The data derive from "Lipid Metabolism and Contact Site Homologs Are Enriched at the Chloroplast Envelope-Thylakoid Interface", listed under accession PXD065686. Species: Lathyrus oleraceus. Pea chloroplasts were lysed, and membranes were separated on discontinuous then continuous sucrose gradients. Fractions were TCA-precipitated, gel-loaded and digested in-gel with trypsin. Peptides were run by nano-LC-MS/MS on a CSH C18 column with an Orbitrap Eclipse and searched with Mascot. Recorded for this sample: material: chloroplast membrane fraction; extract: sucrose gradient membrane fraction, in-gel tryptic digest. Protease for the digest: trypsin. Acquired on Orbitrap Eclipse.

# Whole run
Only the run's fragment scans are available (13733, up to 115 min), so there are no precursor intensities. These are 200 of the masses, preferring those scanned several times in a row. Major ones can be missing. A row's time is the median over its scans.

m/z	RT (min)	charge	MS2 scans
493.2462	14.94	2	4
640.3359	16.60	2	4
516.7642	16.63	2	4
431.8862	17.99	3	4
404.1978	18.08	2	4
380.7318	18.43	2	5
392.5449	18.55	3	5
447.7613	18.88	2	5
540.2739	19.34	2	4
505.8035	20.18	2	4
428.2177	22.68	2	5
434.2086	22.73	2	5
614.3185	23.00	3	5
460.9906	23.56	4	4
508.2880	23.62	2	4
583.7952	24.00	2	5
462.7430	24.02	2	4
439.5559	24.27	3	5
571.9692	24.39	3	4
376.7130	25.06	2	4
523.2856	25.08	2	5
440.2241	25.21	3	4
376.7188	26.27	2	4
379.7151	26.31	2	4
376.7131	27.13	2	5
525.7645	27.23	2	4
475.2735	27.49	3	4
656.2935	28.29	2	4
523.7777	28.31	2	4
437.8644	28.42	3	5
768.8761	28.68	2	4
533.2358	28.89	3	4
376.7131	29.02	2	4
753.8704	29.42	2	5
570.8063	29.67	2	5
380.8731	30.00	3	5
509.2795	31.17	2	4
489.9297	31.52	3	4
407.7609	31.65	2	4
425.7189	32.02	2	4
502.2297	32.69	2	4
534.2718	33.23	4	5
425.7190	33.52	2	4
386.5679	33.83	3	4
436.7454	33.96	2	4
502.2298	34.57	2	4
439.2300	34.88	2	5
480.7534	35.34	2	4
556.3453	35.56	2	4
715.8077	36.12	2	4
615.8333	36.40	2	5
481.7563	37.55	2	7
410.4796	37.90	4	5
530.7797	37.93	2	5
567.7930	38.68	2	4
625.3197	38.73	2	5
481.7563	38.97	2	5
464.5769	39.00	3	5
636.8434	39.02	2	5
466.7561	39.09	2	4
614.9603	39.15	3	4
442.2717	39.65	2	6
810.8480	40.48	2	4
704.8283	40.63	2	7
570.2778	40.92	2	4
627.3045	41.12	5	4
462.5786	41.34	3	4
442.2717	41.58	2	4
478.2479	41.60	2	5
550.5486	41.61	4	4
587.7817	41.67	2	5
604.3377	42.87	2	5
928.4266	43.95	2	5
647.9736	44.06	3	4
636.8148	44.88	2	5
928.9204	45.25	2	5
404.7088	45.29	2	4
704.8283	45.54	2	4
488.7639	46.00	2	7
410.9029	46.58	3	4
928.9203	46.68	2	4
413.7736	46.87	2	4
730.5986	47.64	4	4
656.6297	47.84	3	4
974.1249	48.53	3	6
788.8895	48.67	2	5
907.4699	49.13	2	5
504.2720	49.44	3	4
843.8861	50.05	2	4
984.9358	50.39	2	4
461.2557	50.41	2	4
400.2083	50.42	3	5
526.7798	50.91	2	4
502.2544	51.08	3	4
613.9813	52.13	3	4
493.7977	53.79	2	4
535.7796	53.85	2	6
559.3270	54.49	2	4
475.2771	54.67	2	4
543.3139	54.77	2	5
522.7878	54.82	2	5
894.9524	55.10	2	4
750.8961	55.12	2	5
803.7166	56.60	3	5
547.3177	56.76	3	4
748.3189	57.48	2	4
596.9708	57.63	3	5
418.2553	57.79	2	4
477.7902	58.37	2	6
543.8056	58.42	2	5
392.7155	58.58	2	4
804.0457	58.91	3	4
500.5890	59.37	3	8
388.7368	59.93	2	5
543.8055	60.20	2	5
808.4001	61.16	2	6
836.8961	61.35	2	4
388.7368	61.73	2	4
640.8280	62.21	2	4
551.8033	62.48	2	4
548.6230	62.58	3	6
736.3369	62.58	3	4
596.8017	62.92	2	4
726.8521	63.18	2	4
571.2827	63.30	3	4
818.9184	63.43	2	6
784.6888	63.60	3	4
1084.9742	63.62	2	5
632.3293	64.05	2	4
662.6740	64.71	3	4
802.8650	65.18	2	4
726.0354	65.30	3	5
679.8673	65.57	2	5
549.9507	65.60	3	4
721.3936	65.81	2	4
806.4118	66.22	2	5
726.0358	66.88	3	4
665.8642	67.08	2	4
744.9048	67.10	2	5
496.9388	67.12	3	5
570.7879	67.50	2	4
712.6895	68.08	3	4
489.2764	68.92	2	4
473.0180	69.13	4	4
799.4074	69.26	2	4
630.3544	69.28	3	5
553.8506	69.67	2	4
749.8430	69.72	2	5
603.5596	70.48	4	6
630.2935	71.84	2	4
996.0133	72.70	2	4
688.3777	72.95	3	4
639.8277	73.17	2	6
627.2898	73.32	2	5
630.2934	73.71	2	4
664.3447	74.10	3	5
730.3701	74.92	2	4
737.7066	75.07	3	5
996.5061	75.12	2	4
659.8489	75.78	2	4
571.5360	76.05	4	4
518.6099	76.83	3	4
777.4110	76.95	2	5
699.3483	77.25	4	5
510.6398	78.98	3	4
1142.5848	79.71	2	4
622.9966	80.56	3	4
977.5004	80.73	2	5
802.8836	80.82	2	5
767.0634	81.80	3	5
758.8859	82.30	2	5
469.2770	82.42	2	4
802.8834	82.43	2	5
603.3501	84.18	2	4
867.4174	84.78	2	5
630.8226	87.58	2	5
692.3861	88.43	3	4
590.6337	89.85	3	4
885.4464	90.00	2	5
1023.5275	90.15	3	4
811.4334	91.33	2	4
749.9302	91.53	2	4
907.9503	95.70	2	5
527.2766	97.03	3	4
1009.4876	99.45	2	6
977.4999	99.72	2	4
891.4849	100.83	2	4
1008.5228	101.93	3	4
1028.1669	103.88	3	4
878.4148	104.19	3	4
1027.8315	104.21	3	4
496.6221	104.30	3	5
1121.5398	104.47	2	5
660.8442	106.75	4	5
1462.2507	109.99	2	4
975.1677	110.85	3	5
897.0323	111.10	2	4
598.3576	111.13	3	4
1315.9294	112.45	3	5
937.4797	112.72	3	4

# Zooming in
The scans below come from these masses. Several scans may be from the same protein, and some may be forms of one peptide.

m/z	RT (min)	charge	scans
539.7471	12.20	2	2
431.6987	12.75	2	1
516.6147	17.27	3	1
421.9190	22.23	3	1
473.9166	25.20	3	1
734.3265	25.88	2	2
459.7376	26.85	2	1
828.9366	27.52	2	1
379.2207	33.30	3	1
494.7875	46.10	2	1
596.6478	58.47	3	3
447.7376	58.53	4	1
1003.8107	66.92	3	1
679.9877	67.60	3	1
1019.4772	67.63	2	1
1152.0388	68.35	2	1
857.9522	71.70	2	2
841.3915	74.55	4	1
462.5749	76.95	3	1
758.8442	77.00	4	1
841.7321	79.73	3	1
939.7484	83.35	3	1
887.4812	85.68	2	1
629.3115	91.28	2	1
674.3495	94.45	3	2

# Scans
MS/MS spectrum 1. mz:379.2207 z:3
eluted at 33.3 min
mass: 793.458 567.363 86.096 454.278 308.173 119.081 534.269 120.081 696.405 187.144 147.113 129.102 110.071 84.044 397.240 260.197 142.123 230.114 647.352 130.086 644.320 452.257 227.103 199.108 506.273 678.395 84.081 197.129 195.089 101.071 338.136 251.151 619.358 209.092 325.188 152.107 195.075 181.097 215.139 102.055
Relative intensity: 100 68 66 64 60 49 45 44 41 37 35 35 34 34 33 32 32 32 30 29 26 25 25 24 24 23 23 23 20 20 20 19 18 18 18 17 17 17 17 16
Peptide: LTQPELGHLK [99%]
Ion assignments:
* 793.458 = y7
* 567.363 = y5
* 86.096 = Imm-L/I
* 454.278 = y4
* 308.173 = int(LGH)
* 534.269 = int(PELGH)
* 696.405 = y6
* 187.144 = a2
* 147.113 = y1
* 129.102 = y1-H2O
* 110.071 = Imm-H
* 84.044 = Imm-E-H2O
* 260.197 = y2
* 230.114 = int(TQ)
* 647.352 = int(PELGHL)
* 130.086 = y1-NH3
* 452.257 = y8-H2O++
* 227.103 = int(PE)
* 199.108 = int(PE-CO)
* 678.395 = y6-H2O
* 84.081 = Imm-K-NH3
* 197.129 = b2-H2O
* 195.089 = int(GH)
* 101.071 = Imm-Q
* 251.151 = int(HL)
* 209.092 = int(PE-H2O)
* 325.188 = b3-H2O
* 215.139 = b2
* 102.055 = Imm-E

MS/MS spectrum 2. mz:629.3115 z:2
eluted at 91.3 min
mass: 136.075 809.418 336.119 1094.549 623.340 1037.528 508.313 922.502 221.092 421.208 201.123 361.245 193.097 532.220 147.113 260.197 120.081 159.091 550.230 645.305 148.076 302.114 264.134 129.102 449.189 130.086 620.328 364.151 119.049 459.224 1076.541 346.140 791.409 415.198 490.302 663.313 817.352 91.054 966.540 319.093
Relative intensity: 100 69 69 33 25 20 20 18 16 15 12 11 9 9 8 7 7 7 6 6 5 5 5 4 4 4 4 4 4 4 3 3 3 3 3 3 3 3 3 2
Peptide: YGDIWDFTIK [99%]
Ion assignments:
* 136.075 = Imm-Y
* 809.418 = y6
* 336.119 = b3
* 1094.549 = y9
* 623.340 = y5
* 1037.528 = y8
* 508.313 = y4
* 922.502 = y7
* 221.092 = b2
* 361.245 = y3
* 193.097 = a2
* 147.113 = y1
* 260.197 = y2
* 120.081 = Imm-F
* 159.091 = Imm-W
* 550.230 = int(WDFT)
* 302.114 = int(WD)
* 129.102 = y1-H2O
* 130.086 = y1-NH3
* 364.151 = int(DFT)
* 1076.541 = y9-H2O
* 346.140 = int(DFT-H2O)
* 791.409 = y6-H2O
* 415.198 = int(DIW)
* 490.302 = y4-H2O

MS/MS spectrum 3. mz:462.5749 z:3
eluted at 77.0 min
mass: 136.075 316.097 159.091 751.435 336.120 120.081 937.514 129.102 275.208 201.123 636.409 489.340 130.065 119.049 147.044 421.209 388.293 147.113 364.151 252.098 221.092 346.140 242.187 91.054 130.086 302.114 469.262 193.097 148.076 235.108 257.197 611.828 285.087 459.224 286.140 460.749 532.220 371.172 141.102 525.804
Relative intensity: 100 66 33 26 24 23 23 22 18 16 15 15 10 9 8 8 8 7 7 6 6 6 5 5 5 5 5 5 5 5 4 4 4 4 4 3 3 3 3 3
Against scan 2, this peptide measures about 128.09 Da heavier. Recurring here: scan 2's b2, b3 and y1. Moved by the same mass: that scan's y2 to 388.293 (y3 here), y3 to 489.340 (y4 here), y4 to 636.409 (y5 here), y5 to 751.435 (y6 here), y6 to 937.514 (y7 here).
Peptide: YGDIWDFTIKK [99%]
Ion assignments:
* 136.075 = Imm-Y
* 159.091 = Imm-W
* 751.435 = y6
* 336.120 = b3
* 120.081 = Imm-F
* 937.514 = y7
* 129.102 = y1-H2O
* 275.208 = y2
* 636.409 = y5
* 489.340 = y4
* 388.293 = y3
* 147.113 = y1
* 364.151 = int(DFT)
* 221.092 = b2
* 346.140 = int(DFT-H2O)
* 242.187 = int(IK)
* 130.086 = y1-NH3
* 302.114 = int(WD)
* 469.262 = y7++
* 193.097 = a2
* 257.197 = y2-H2O
* 611.828 = y10++
* 286.140 = int(GDI)
* 460.749 = y7-NH3++
* 525.804 = y8++

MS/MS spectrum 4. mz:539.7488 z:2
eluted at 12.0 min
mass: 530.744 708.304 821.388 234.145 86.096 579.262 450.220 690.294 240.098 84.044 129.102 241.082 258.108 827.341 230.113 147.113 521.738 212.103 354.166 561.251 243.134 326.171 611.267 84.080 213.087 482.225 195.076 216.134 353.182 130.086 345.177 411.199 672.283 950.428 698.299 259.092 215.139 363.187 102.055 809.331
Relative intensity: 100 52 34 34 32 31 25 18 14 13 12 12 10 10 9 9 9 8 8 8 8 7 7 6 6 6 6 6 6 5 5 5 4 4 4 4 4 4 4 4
Peptide: QEIEESESK [99%]
Ion assignments:
* 530.744 = precursor-H2O++
* 708.304 = y6
* 821.388 = y7
* 234.145 = y2
* 86.096 = Imm-L/I
* 579.262 = y5
* 450.220 = y4
* 690.294 = y6-H2O
* 240.098 = b2-H2O
* 84.044 = Imm-E-H2O
* 129.102 = y1-H2O
* 241.082 = b2-NH3
* 258.108 = b2
* 827.341 = b7-H2O
* 230.113 = a2
* 147.113 = y1
* 354.166 = b3-NH3
* 561.251 = y5-H2O
* 243.134 = int(EI)
* 611.267 = b5-H2O
* 84.080 = Imm-K-NH3
* 482.225 = b4-H2O
* 216.134 = y2-H2O
* 353.182 = b3-H2O
* 130.086 = y1-NH3
* 345.177 = y3-H2O
* 411.199 = y7++
* 950.428 = y8
* 698.299 = b6-H2O
* 259.092 = int(EE)
* 215.139 = int(EI-CO)
* 363.187 = y3
* 102.055 = Imm-E

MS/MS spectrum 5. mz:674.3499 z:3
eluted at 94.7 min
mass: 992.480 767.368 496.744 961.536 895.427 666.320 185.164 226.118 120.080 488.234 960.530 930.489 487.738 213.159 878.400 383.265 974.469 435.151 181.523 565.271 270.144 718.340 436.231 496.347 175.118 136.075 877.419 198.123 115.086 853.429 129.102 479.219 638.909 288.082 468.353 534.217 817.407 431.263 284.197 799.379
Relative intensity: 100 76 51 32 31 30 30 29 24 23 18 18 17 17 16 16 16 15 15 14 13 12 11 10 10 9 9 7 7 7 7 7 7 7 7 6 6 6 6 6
Peptide: IVIGLFGDDVPQTTENFR [99%]
Ion assignments:
* 992.480 = y8
* 767.368 = y6
* 496.744 = y8++
* 895.427 = y7
* 666.320 = y5
* 185.164 = a2
* 226.118 = int(PQ)
* 120.080 = Imm-F
* 488.234 = y8-NH3++
* 930.489 = b9
* 487.738 = y8-H2O++
* 213.159 = b2
* 878.400 = y7-NH3
* 383.265 = b4
* 974.469 = y8-H2O
* 435.151 = int(FGDD)
* 565.271 = y4
* 436.231 = y3
* 496.347 = b5
* 175.118 = y1
* 877.419 = y7-H2O
* 198.123 = int(PQ-CO)
* 288.082 = int(GDD)
* 468.353 = a5
* 431.263 = int(IGLF)
* 284.197 = int(IGL)

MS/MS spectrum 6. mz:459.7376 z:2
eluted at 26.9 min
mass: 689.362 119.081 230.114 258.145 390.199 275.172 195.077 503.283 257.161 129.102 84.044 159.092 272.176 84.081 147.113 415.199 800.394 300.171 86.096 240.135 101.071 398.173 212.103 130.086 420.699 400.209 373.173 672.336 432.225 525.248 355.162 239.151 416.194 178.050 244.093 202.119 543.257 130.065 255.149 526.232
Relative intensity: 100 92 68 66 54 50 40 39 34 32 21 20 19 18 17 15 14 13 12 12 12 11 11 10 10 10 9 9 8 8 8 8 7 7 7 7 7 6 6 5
Peptide: TQWLDQK [99%]
Ion assignments:
* 689.362 = y5
* 230.114 = b2
* 258.145 = y2-NH3
* 390.199 = y3
* 275.172 = y2
* 503.283 = y4
* 257.161 = y2-H2O
* 129.102 = y1-H2O
* 84.044 = Imm-Q-NH3
* 159.092 = Imm-W
* 272.176 = int(WL-CO)
* 84.081 = Imm-K-NH3
* 147.113 = y1
* 415.199 = int(WLD)
* 800.394 = y6-NH3
* 300.171 = int(WL)
* 86.096 = Imm-L/I
* 101.071 = Imm-Q
* 212.103 = b2-H2O
* 130.086 = y1-NH3
* 400.209 = y6-H2O++
* 373.173 = y3-NH3
* 672.336 = y5-NH3
* 416.194 = b3
* 244.093 = int(DQ)
* 202.119 = a2
* 543.257 = int(QWLD)

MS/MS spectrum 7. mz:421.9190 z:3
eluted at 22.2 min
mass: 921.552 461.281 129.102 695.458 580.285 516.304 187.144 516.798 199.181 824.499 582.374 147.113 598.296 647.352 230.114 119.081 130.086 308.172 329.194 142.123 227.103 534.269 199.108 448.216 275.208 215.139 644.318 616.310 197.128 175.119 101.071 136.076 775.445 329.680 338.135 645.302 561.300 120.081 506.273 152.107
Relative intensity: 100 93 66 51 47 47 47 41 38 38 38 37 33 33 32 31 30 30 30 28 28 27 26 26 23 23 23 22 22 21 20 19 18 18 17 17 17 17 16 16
Against scan 1, this peptide measures about 128.09 Da heavier. Recurring here: scan 1's b2 and y1. Moved by the same mass: that scan's y4 to 582.374 (y5 here), y5 to 695.458 (y6 here), y6 to 824.499 (y7 here), y7 to 921.552 (y8 here).
Peptide: LTQPELGHLKK [99%]
Ion assignments:
* 921.552 = y8
* 461.281 = y8++
* 129.102 = y1-H2O
* 695.458 = y6
* 516.304 = y9-H2O++
* 187.144 = a2
* 516.798 = y9-NH3++
* 824.499 = y7
* 582.374 = y5
* 147.113 = y1
* 647.352 = int(PELGHL)
* 230.114 = int(TQ)
* 130.086 = y1-NH3
* 308.172 = int(LGH)
* 227.103 = int(PE)
* 534.269 = int(PELGH)
* 199.108 = int(PE-CO)
* 275.208 = y2
* 215.139 = b2
* 197.128 = b2-H2O
* 101.071 = Imm-Q

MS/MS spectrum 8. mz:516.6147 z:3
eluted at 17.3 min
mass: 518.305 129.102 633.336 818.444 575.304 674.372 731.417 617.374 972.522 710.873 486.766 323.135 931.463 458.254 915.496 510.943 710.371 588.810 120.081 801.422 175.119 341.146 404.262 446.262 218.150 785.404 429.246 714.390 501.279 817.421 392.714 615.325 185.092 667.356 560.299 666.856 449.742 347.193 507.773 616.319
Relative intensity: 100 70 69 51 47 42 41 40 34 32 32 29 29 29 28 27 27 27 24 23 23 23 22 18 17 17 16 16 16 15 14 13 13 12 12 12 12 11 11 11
Peptide: KSGVGFGPSNVNTKR [99%]
Ion assignments:
* 518.305 = y4
* 633.336 = b7
* 818.444 = y7
* 731.417 = y6
* 617.374 = y5
* 972.522 = y9
* 710.873 = y14++ 13C
* 486.766 = y9++
* 931.463 = b10
* 458.254 = y8++
* 915.496 = y8
* 510.943 = precursor-NH3+++
* 710.371 = y14++
* 588.810 = y11++
* 120.081 = Imm-F
* 801.422 = y7-NH3
* 175.119 = y1
* 404.262 = y3
* 429.246 = b5
* 714.390 = y6-NH3
* 501.279 = y4-NH3
* 817.421 = b9
* 615.325 = b7-H2O
* 185.092 = int(PS)
* 667.356 = y13++ 13C
* 560.299 = y10++
* 666.856 = y13++
* 449.742 = y8-NH3++
Likely interfering peptide: ETQVEVEAK (2+), giving y2 218.150, y3 347.193, y4 446.262, y5 575.304, y6 674.372

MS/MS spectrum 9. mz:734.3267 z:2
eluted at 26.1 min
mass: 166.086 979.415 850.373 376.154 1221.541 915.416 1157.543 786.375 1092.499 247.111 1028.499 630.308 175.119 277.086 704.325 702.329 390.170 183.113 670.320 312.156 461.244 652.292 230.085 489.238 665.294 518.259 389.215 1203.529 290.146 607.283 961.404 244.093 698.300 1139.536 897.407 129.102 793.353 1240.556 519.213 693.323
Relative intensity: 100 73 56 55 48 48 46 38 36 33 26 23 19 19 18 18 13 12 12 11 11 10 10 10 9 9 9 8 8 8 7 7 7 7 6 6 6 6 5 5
Peptide: VM[+15.9949]EIEGQM[+15.9949]EVDR [99%]
Ion assignments:
* 979.415 = y8
* 850.373 = y7
* 376.154 = b3
* 1221.541 = y10
* 915.416 = y8-CH4SO
* 1157.543 = y10-CH4SO
* 786.375 = y7-CH4SO
* 1092.499 = y9
* 247.111 = b2
* 1028.499 = y9-CH4SO
* 175.119 = y1
* 277.086 = int(M[+15.9949]E)
* 702.329 = precursor-CH4SO++
* 390.170 = int(M[+15.9949]EI)
* 183.113 = b2-CH4SO
* 312.156 = b3-CH4SO
* 461.244 = a4
* 489.238 = b4
* 665.294 = y5
* 518.259 = y4
* 389.215 = y3
* 1203.529 = y10-H2O
* 290.146 = y2
* 961.404 = y8-H2O
* 793.353 = y6
* 519.213 = int(M[+15.9949]EIE)

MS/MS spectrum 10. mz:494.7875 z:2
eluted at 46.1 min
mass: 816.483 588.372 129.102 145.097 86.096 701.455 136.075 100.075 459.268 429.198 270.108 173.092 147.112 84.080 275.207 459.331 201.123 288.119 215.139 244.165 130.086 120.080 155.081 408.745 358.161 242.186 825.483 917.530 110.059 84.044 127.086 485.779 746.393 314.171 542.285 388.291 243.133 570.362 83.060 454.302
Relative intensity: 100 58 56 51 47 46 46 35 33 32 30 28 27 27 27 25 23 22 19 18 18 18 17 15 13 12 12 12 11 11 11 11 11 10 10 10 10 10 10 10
Peptide: ASEIEALKK [99%]
Ion assignments:
* 588.372 = y5
* 129.102 = y1-H2O
* 86.096 = Imm-L/I
* 701.455 = y6
* 459.268 = y8++
* 270.108 = b3-H2O
* 147.112 = y1
* 84.080 = Imm-K-NH3
* 275.207 = y2
* 459.331 = y4
* 288.119 = b3
* 130.086 = y1-NH3
* 917.530 = y8
* 84.044 = Imm-E-H2O
* 485.779 = precursor-H2O++
* 314.171 = int(IEA)
* 388.291 = y3
* 570.362 = y5-H2O

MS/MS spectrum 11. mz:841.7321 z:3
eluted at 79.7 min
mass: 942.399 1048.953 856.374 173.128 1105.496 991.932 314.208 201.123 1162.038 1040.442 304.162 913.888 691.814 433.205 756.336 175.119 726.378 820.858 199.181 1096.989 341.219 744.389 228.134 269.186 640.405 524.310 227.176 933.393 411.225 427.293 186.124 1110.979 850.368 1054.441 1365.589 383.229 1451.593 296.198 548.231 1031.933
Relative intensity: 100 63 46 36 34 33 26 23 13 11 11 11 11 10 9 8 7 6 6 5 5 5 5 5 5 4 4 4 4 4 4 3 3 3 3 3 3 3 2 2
Peptide: SLLLNVGDAEEGSEEIYRDEER [99%]
Ion assignments:
* 942.399 = y16++
* 1048.953 = y18++
* 856.374 = y14++
* 173.128 = a2
* 1105.496 = y19++
* 991.932 = y17++
* 314.208 = b3
* 201.123 = b2
* 1162.038 = y20++
* 1040.442 = y18-NH3++
* 304.162 = y2
* 913.888 = y15++
* 691.814 = y11++
* 433.205 = y3
* 756.336 = y12++
* 175.119 = y1
* 820.858 = y13++
* 199.181 = int(LL-CO)
* 1096.989 = y19-NH3++
* 341.219 = int(LLN)
* 228.134 = int(LN)
* 640.405 = b6
* 524.310 = b5-NH3
* 227.176 = int(LL)
* 933.393 = y16-H2O++
* 427.293 = b4
* 850.368 = y6-NH3
* 1365.589 = y11-NH3
* 296.198 = b3-H2O
* 548.231 = y4

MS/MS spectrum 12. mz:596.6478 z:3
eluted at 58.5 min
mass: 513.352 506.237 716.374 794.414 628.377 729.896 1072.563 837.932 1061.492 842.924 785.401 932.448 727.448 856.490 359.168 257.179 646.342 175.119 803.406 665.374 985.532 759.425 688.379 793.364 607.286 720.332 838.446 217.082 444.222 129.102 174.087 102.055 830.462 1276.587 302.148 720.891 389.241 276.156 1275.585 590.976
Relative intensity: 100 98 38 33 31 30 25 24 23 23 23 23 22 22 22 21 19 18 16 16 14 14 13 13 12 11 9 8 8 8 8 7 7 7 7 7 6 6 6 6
Peptide: RSDFPLSEEVDPIKR [99%]
Ion assignments:
* 513.352 = y4
* 506.237 = b4
* 716.374 = b6
* 628.377 = y5
* 1072.563 = y9
* 1061.492 = b9
* 785.401 = b7-H2O
* 932.448 = b8
* 727.448 = y6
* 856.490 = y7
* 359.168 = b3
* 257.179 = y4++
* 175.119 = y1
* 803.406 = b7
* 985.532 = y8
* 688.379 = a6
* 217.082 = int(SE)
* 102.055 = Imm-E
* 1276.587 = b11 13C
* 302.148 = b5++
* 1275.585 = b11
* 590.976 = precursor-NH3+++
Likely interfering peptide: NSEELRETAIEQLEK (3+), giving y2 276.156, y3 389.241, y5 646.342, y6 759.425, y7 830.462

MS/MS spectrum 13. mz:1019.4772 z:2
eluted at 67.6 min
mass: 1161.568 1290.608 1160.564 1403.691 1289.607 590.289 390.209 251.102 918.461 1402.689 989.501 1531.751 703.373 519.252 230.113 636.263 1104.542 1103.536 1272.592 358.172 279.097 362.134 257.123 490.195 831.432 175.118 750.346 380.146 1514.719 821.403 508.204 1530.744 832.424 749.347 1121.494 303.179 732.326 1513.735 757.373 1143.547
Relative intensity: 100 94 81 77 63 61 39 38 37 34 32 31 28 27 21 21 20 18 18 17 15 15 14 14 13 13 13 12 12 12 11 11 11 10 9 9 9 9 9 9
Peptide: DYTQQLEGNASQIAESQR [99%]
Ion assignments:
* 1161.568 = y11 13C
* 1290.608 = y12 13C
* 1160.564 = y11
* 1289.607 = y12
* 590.289 = y5
* 390.209 = y3
* 251.102 = a2
* 918.461 = y8
* 1402.689 = y13
* 989.501 = y9
* 703.373 = y6
* 519.252 = y4
* 230.113 = int(TQ)
* 636.263 = b5
* 1104.542 = y10 13C
* 1103.536 = y10
* 1272.592 = y12-NH3
* 358.172 = int(TQQ)
* 279.097 = b2
* 362.134 = b3-H2O
* 257.123 = int(QQ)
* 490.195 = b4-H2O
* 831.432 = y7
* 175.118 = y1
* 380.146 = b3
* 821.403 = y15-NH3++
* 508.204 = b4
* 1530.744 = y14
* 749.347 = b6
* 303.179 = y2
* 732.326 = b6-NH3
* 1513.735 = y14-NH3
* 757.373 = y14-NH3++
* 1143.547 = y11-NH3

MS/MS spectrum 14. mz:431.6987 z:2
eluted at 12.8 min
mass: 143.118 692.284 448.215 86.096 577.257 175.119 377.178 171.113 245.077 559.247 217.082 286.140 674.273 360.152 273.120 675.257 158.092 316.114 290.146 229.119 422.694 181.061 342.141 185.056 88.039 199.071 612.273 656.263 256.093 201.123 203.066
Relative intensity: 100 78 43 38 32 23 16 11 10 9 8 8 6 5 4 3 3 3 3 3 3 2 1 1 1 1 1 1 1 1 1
Peptide: GLDEASDR [99%]
Ion assignments:
* 143.118 = a2
* 692.284 = y6
* 448.215 = y4
* 86.096 = Imm-L/I
* 577.257 = y5
* 175.119 = y1
* 377.178 = y3
* 171.113 = b2
* 245.077 = int(DE)
* 559.247 = y5-H2O
* 217.082 = int(DE-CO)
* 286.140 = b3
* 674.273 = y6-H2O
* 360.152 = y3-NH3
* 273.120 = y2-NH3
* 675.257 = y6-NH3
* 158.092 = y1-NH3
* 316.114 = int(DEA)
* 290.146 = y2
* 229.119 = int(LD)
* 422.694 = precursor-H2O++
* 185.056 = int(SD-H2O)
* 88.039 = Imm-D
* 201.123 = int(LD-CO)
* 203.066 = int(SD)

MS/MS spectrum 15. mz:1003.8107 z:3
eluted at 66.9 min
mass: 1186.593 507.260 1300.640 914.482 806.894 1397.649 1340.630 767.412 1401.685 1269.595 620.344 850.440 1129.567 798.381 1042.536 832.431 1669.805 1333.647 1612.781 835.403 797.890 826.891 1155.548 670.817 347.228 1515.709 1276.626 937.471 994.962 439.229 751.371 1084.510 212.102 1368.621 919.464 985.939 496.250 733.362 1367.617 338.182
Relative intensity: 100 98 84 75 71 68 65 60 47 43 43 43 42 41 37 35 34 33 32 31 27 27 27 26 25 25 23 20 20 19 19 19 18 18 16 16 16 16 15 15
Peptide: LSHTGPGTVSM[+15.9949]ANAGPNTNGSQFFIC[+57.0215]TVK [99%]
Ion assignments:
* 1186.593 = y10
* 507.260 = y4
* 1300.640 = y11
* 914.482 = y7
* 806.894 = y14++
* 1397.649 = b15
* 1340.630 = b14
* 767.412 = y6
* 1401.685 = y12
* 1269.595 = b13
* 620.344 = y5
* 850.440 = b9
* 1129.567 = y9
* 798.381 = y14-NH3++
* 1042.536 = y8
* 832.431 = b9-H2O
* 1669.805 = y15
* 1333.647 = b15-CH4SO
* 1612.781 = y14
* 835.403 = y15++
* 797.890 = y14-H2O++
* 826.891 = y15-NH3++
* 1155.548 = b12
* 670.817 = b14++
* 347.228 = y3
* 1515.709 = y13
* 1276.626 = b14-CH4SO
* 937.471 = b10
* 439.229 = b4
* 751.371 = b8
* 1084.510 = b11
* 212.102 = int(PN)
* 919.464 = b10-H2O
* 496.250 = b5
* 733.362 = b8-H2O
* 338.182 = b3

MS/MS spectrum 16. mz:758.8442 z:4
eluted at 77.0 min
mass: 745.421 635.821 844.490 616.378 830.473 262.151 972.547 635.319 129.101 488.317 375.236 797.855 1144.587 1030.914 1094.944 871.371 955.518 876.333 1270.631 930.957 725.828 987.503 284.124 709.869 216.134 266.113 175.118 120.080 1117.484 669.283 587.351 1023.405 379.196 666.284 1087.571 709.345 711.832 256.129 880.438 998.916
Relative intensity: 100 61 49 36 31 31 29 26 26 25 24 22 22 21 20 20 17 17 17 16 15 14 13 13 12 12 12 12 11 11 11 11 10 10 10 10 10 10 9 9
Peptide: SKNSDDNDFKDALSGM[+15.9949]M[+15.9949]GDQVEQLLSR [99%]
Ion assignments:
* 745.421 = y6
* 844.490 = y7
* 616.378 = y5
* 262.151 = y2
* 972.547 = y8
* 488.317 = y4
* 375.236 = y3
* 797.855 = b15++
* 1144.587 = y10
* 1030.914 = b19++
* 1094.944 = b20++
* 871.371 = b16++
* 955.518 = y8-NH3
* 876.333 = b8
* 725.828 = b13++
* 216.134 = b2
* 175.118 = y1
* 120.080 = Imm-F
* 669.283 = b12++
* 1023.405 = b9
* 1087.571 = y9

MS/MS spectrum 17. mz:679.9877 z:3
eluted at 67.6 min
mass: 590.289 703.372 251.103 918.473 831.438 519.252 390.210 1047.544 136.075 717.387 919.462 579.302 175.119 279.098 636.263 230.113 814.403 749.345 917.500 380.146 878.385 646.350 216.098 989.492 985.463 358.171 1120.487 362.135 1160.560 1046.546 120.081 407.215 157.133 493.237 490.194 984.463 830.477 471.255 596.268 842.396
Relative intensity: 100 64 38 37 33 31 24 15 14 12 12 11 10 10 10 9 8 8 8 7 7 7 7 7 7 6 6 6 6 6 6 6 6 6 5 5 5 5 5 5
The same neutral mass as scan 13, at another charge and at about the same time. Recurring here: scan 13's y3, y4, y5, y6, y7, y8, y9 and y11.
Peptide: DYTQQLEGNASQIAESQR [99%]
Ion assignments:
* 590.289 = y5
* 703.372 = y6
* 251.103 = a2
* 918.473 = y8
* 831.438 = y7
* 519.252 = y4
* 390.210 = y3
* 136.075 = Imm-Y
* 175.119 = y1
* 279.098 = b2
* 636.263 = b5
* 230.113 = int(TQ)
* 814.403 = y7-NH3
* 749.345 = b6
* 380.146 = b3
* 878.385 = b7
* 216.098 = int(SQ)
* 989.492 = y9
* 358.171 = int(TQQ)
* 1120.487 = b10
* 362.135 = b3-H2O
* 1160.560 = y11
* 407.215 = y7-H2O++
* 490.194 = b4-H2O
* 471.255 = int(TQQL)

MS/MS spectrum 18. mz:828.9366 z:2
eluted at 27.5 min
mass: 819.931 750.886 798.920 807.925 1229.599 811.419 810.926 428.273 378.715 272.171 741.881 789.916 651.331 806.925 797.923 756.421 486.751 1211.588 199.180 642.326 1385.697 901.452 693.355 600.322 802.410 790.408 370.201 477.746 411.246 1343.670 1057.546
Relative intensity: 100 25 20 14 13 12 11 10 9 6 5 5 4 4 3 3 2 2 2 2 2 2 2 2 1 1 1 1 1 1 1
Peptide: LIESLETDRGDRPR [99%]
Ion assignments:
* 819.931 = precursor-H2O++
* 1229.599 = b11
* 428.273 = y3
* 272.171 = y2
* 741.881 = b13++
* 651.331 = y11++
* 756.421 = y6
* 486.751 = y8++
* 1211.588 = b11-H2O
* 199.180 = a2
* 642.326 = y11-H2O++
* 1385.697 = b12
* 901.452 = b8
* 693.355 = b12++
* 600.322 = y5
* 477.746 = y8-H2O++
* 411.246 = y3-NH3
* 1057.546 = b9

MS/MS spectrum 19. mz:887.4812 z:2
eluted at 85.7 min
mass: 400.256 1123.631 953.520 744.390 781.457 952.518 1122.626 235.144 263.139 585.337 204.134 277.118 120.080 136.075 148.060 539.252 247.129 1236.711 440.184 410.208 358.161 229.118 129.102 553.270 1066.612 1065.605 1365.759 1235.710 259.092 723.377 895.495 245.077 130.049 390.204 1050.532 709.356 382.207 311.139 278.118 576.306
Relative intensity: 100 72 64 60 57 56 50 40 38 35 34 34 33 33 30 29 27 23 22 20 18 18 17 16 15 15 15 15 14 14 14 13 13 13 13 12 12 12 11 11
Peptide: VYFEIGIGNPVGQPVGK [99%]
Ion assignments:
* 400.256 = y4
* 953.520 = y10 13C
* 781.457 = y8
* 952.518 = y10
* 1122.626 = y12
* 235.144 = a2
* 263.139 = b2
* 585.337 = y6
* 204.134 = y2
* 277.118 = int(FE)
* 120.080 = Imm-F
* 136.075 = Imm-Y
* 539.252 = b4
* 1236.711 = y13 13C
* 440.184 = int(YFE)
* 410.208 = b3
* 129.102 = y1-H2O
* 553.270 = int(YFEI)
* 1066.612 = y11 13C
* 1065.605 = y11
* 1235.710 = y13
* 895.495 = y9
* 390.204 = int(FEI)
* 709.356 = b6
* 382.207 = int(IGNP)
* 311.139 = int(YF)

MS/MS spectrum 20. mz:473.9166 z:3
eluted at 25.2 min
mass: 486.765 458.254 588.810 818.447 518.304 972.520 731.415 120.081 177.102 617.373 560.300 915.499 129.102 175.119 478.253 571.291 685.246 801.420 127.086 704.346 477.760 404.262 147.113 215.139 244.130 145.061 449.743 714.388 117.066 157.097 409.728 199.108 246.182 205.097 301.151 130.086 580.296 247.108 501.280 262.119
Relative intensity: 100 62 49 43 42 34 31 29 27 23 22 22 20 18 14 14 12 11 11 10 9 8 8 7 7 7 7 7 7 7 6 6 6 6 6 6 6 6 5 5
Compared with scan 8, the neutral mass is about 128.09 Da lighter. Recurring here: scan 8's y6, y7, y8, y8++, y9, y9++, y10++ and y11++. Shifted by that mass: that scan's b5 to 301.151 (b4 here).
Peptide: SGVGFGPSNVNTKR [99%]
Ion assignments:
* 486.765 = y9++
* 458.254 = y8++
* 588.810 = y11++
* 818.447 = y7
* 518.304 = y4
* 972.520 = y9
* 731.415 = y6
* 120.081 = Imm-F
* 177.102 = int(GF-CO)
* 617.373 = y5
* 560.300 = y10++
* 915.499 = y8
* 129.102 = int(GV-CO)
* 175.119 = y1
* 478.253 = y9-NH3++
* 801.420 = y7-NH3
* 477.760 = y9-H2O++
* 404.262 = y3
* 244.130 = b3
* 145.061 = b2
* 449.743 = y8-NH3++
* 714.388 = y6-NH3
* 117.066 = a2
* 157.097 = int(GV)
* 409.728 = y7++
* 205.097 = int(GF)
* 301.151 = b4
* 580.296 = y11-NH3++
* 501.280 = y4-NH3
* 262.119 = int(GFG)

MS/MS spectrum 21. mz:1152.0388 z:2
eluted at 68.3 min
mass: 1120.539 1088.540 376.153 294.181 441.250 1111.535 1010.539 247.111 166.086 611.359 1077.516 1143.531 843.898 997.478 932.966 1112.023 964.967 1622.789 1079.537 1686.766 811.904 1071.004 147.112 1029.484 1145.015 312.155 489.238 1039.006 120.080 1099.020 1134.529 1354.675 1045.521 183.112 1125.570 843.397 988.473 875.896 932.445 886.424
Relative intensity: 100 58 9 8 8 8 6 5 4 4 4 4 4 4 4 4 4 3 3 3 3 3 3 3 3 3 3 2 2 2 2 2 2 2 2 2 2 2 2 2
Against scan 9, this peptide measures about 835.42 Da heavier. Shared peaks include that scan's b2, b3 and b4. Shifted by that mass: that scan's y1 to 1010.539 (y8 here), y2 to 1125.570 (y9 here).
Peptide: VM[+15.9949]EIEGQM[+15.9949]EVDRNEGLFFK [99%]
Ion assignments:
* 376.153 = b3
* 294.181 = y2
* 441.250 = y3
* 1010.539 = y8
* 247.111 = b2
* 611.359 = y5
* 1143.531 = precursor-NH3++
* 843.898 = y14++ 13C
* 147.112 = y1
* 312.155 = b3-CH4SO
* 489.238 = b4
* 120.080 = Imm-F
* 183.112 = b2-CH4SO
* 1125.570 = y9
* 843.397 = y14++

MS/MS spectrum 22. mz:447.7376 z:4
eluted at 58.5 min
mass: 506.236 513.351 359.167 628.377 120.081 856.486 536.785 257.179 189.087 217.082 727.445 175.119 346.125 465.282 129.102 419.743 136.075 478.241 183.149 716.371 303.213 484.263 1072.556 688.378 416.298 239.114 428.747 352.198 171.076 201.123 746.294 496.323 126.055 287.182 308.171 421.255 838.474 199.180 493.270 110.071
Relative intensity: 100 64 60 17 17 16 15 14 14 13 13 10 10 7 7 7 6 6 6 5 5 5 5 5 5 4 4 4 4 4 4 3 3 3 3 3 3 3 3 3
The same neutral mass as scan 12, at another charge and at about the same time. Recurring here: scan 12's b6, y1, y4, y4++, y5, y6, y7 and y9.
Peptide: RSDFPLSEEVDPIKR [99%]
Ion assignments:
* 506.236 = b4
* 513.351 = y4
* 359.167 = b3
* 628.377 = y5
* 120.081 = Imm-F
* 856.486 = y7
* 536.785 = y9++
* 257.179 = y4++
* 189.087 = int(SE-CO)
* 217.082 = int(SE)
* 727.445 = y6
* 175.119 = y1
* 346.125 = int(SEE)
* 419.743 = y7-H2O++
* 478.241 = a4
* 716.371 = b6
* 303.213 = y2
* 484.263 = y8-H2O++
* 1072.556 = y9
* 688.378 = a6
* 416.298 = y3
* 428.747 = y7++
* 201.123 = int(LS)
* 496.323 = y4-NH3
* 838.474 = y7-H2O
* 493.270 = y8++

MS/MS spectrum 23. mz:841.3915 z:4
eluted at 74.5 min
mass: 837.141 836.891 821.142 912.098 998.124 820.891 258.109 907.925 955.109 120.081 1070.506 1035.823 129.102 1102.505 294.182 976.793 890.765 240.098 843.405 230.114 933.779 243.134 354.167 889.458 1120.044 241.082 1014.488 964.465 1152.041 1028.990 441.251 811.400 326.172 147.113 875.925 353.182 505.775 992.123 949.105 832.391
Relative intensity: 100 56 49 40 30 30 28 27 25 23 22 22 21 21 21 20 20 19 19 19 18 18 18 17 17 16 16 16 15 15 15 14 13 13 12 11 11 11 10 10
Compared with scan 21, this peptide measures about 1059.47 Da heavier. Shared peaks include scan 21's y1, y2, y3 and y14++.
Peptide: QEIEESESKVM[+15.9949]EIEGQM[+15.9949]EVDRNEGLFFK [99%]
Ion assignments:
* 837.141 = precursor-NH3++++
* 836.891 = precursor-H2O++++
* 912.098 = y23+++
* 998.124 = y25+++
* 258.109 = b2
* 907.925 = y15++
* 955.109 = y24+++
* 120.081 = Imm-F
* 1070.506 = y18-CH4SO++
* 1035.823 = y26+++
* 129.102 = y1-H2O
* 1102.505 = y18++
* 294.182 = y2
* 240.098 = b2-H2O
* 843.405 = y14++
* 230.114 = a2
* 243.134 = int(EI)
* 354.167 = b3-NH3
* 1120.044 = y19-CH4SO++
* 241.082 = b2-NH3
* 964.465 = y16++
* 1152.041 = y19++
* 1028.990 = y17++
* 441.251 = y3
* 811.400 = y14-CH4SO++
* 147.113 = y1
* 875.925 = y15-CH4SO++
* 353.182 = b3-H2O
* 505.775 = y8++

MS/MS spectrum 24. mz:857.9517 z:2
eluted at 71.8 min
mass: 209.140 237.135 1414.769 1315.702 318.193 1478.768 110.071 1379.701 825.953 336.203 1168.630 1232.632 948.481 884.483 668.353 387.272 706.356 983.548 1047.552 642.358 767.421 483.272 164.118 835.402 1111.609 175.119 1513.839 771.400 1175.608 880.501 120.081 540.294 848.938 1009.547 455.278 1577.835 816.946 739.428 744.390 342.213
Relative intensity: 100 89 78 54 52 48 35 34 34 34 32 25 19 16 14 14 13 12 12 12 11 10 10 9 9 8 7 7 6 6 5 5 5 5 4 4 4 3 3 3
Peptide: HVVFGQVLEGM[+15.9949]DIVR [99%]
Ion assignments:
* 209.140 = a2
* 237.135 = b2
* 1414.769 = y13-CH4SO
* 1315.702 = y12-CH4SO
* 318.193 = b3-H2O
* 1478.768 = y13
* 110.071 = Imm-H
* 1379.701 = y12
* 825.953 = precursor-CH4SO++
* 336.203 = b3
* 1168.630 = y11-CH4SO
* 1232.632 = y11
* 948.481 = y8
* 884.483 = y8-CH4SO
* 668.353 = b6
* 387.272 = y3
* 706.356 = y6
* 983.548 = y9-CH4SO
* 1047.552 = y9
* 642.358 = y6-CH4SO
* 767.421 = b7
* 483.272 = b4
* 835.402 = y7
* 1111.609 = y10-CH4SO
* 175.119 = y1
* 1513.839 = y14-CH4SO
* 771.400 = y7-CH4SO
* 1175.608 = y10
* 880.501 = b8
* 120.081 = Imm-F
* 540.294 = b5
* 1009.547 = b9
* 455.278 = a4
* 1577.835 = y14
* 739.428 = a7

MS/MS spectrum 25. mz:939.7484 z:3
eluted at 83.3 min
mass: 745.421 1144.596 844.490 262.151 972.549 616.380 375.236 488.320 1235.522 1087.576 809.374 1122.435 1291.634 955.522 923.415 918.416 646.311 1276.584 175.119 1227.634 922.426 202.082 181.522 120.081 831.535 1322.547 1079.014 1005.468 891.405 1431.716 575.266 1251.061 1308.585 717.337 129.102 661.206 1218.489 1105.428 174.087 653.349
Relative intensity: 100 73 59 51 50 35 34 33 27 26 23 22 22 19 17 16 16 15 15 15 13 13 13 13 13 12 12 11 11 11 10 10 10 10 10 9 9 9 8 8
Compared with scan 16, the neutral mass is about 215.12 Da lighter. The peaks in common include that scan's y3, y4, y5, y6, y7, y8, y9 and y10. Moved by the same mass: scan 16's b8 to 661.206 (b6 here).
Peptide: NSDDNDFKDALSGM[+15.9949]M[+15.9949]GDQVEQLLSR [99%]
Ion assignments:
* 745.421 = y6
* 1144.596 = y10
* 844.490 = y7
* 262.151 = y2
* 972.549 = y8
* 616.380 = y5
* 375.236 = y3
* 488.320 = y4
* 1235.522 = b11
* 1087.576 = y9
* 1122.435 = b10
* 1291.634 = y11
* 955.522 = y8-NH3
* 918.416 = precursor-CH4SO+++
* 1276.584 = y23-CH4SO++
* 175.119 = y1
* 1227.634 = y11-CH4SO
* 202.082 = b2
* 120.081 = Imm-F
* 1322.547 = b12
* 1079.014 = y19++
* 1251.061 = y22++
* 1308.585 = y23++
* 661.206 = b6
* 1218.489 = b11-NH3
* 174.087 = a2

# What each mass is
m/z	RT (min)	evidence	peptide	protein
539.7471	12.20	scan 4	QEIEESESK	Transmembrane protein (A0A9D4VZ21)
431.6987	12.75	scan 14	GLDEASDR	Transmembrane protein (A0A9D4VZ21)
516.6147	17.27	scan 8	KSGVGFGPSNVNTKR	Protein LOW PSII ACCUMULATION 2, chloroplastic (A0A9D4ZYK2)
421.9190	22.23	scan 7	LTQPELGHLKK	Large ribosomal subunit protein uL3c (A0A9D4WIS6)
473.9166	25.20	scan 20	SGVGFGPSNVNTKR	Protein LOW PSII ACCUMULATION 2, chloroplastic (A0A9D4ZYK2)
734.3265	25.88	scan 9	VM[+15.9949]EIEGQM[+15.9949]EVDR	Transmembrane protein (A0A9D4VZ21)
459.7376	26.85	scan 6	TQWLDQK	Peptidyl-prolyl cis-trans isomerase (A0A9D5ABT5)
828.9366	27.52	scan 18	LIESLETDRGDRPR	Peptidyl-prolyl cis-trans isomerase (A0A9D5ABT5)
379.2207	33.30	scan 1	LTQPELGHLK	Large ribosomal subunit protein uL3c (A0A9D4WIS6)
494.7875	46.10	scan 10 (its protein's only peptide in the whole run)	ASEIEALKK	WEB family protein (A0A9D4Y8Y1) (rests on one peptide)
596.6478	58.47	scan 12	RSDFPLSEEVDPIKR	Uncharacterized protein (A0A9D4XRE4)
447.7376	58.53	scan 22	RSDFPLSEEVDPIKR	Uncharacterized protein (A0A9D4XRE4)
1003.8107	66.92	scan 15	LSHTGPGTVSM[+15.9949]ANAGPNTNGSQFFIC[+57.0215]TVK	Peptidyl-prolyl cis-trans isomerase (A0A9D5ABT5)
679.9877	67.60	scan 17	DYTQQLEGNASQIAESQR	Uncharacterized protein (A0A9D4YK10)
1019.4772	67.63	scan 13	DYTQQLEGNASQIAESQR	Uncharacterized protein (A0A9D4YK10)
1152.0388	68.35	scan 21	VM[+15.9949]EIEGQM[+15.9949]EVDRNEGLFFK	Transmembrane protein (A0A9D4VZ21)
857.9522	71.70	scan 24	HVVFGQVLEGM[+15.9949]DIVR	Peptidyl-prolyl cis-trans isomerase (A0A9D5ABT5)
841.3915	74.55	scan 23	QEIEESESKVM[+15.9949]EIEGQM[+15.9949]EVDRNEGLFFK	Transmembrane protein (A0A9D4VZ21)
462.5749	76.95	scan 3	YGDIWDFTIKK	Photosynthetic NDH subunit of subcomplex B 5 (A0A9D4WB20)
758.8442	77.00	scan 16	SKNSDDNDFKDALSGM[+15.9949]M[+15.9949]GDQVEQLLSR	Uncharacterized protein (A0A9D4YK10)
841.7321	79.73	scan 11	SLLLNVGDAEEGSEEIYRDEER	Uncharacterized protein (A0A9D4YK10)
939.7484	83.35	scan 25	NSDDNDFKDALSGM[+15.9949]M[+15.9949]GDQVEQLLSR	Uncharacterized protein (A0A9D4YK10)
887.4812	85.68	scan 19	VYFEIGIGNPVGQPVGK	Peptidyl-prolyl cis-trans isomerase (A0A9D5ABT5)
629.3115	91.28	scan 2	YGDIWDFTIK	Photosynthetic NDH subunit of subcomplex B 5 (A0A9D4WB20)
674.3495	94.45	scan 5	IVIGLFGDDVPQTTENFR	Peptidyl-prolyl cis-trans isomerase (A0A9D5ABT5)

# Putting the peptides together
- Scans 1 and 7: 2 peptides of Large ribosomal subunit protein uL3c (KIW84_050024, A0A9D4WIS6). These scans cover residues 121-131 of its 277 residues.
- Scans 2 and 3: 2 peptides of Photosynthetic NDH subunit of subcomplex B 5 (KIW84_063254, A0A9D4WB20). These scans cover residues 197-207 of its 215 residues.
- Scans 4, 9, 14, 21 and 23: 5 peptides of Transmembrane protein (KIW84_076746, A0A9D4VZ21). These scans cover residues 118-125 and 146-173 of its 268 residues.
- Scans 5, 6, 15, 18, 19 and 24: 6 peptides of Peptidyl-prolyl cis-trans isomerase (KIW84_066604, A0A9D5ABT5). These scans cover residues 84-118 and 171-235 of its 249 residues.
- Scans 8 and 20: 2 peptides of Protein LOW PSII ACCUMULATION 2, chloroplastic (KIW84_074774, A0A9D4ZYK2). These scans cover residues 41-55 of its 170 residues.
- Scans 11, 13, 16, 17 and 25: 4 peptides of Uncharacterized protein (KIW84_010008, A0A9D4YK10). These scans cover residues 28-54, 93-110 and 125-146 of its 301 residues.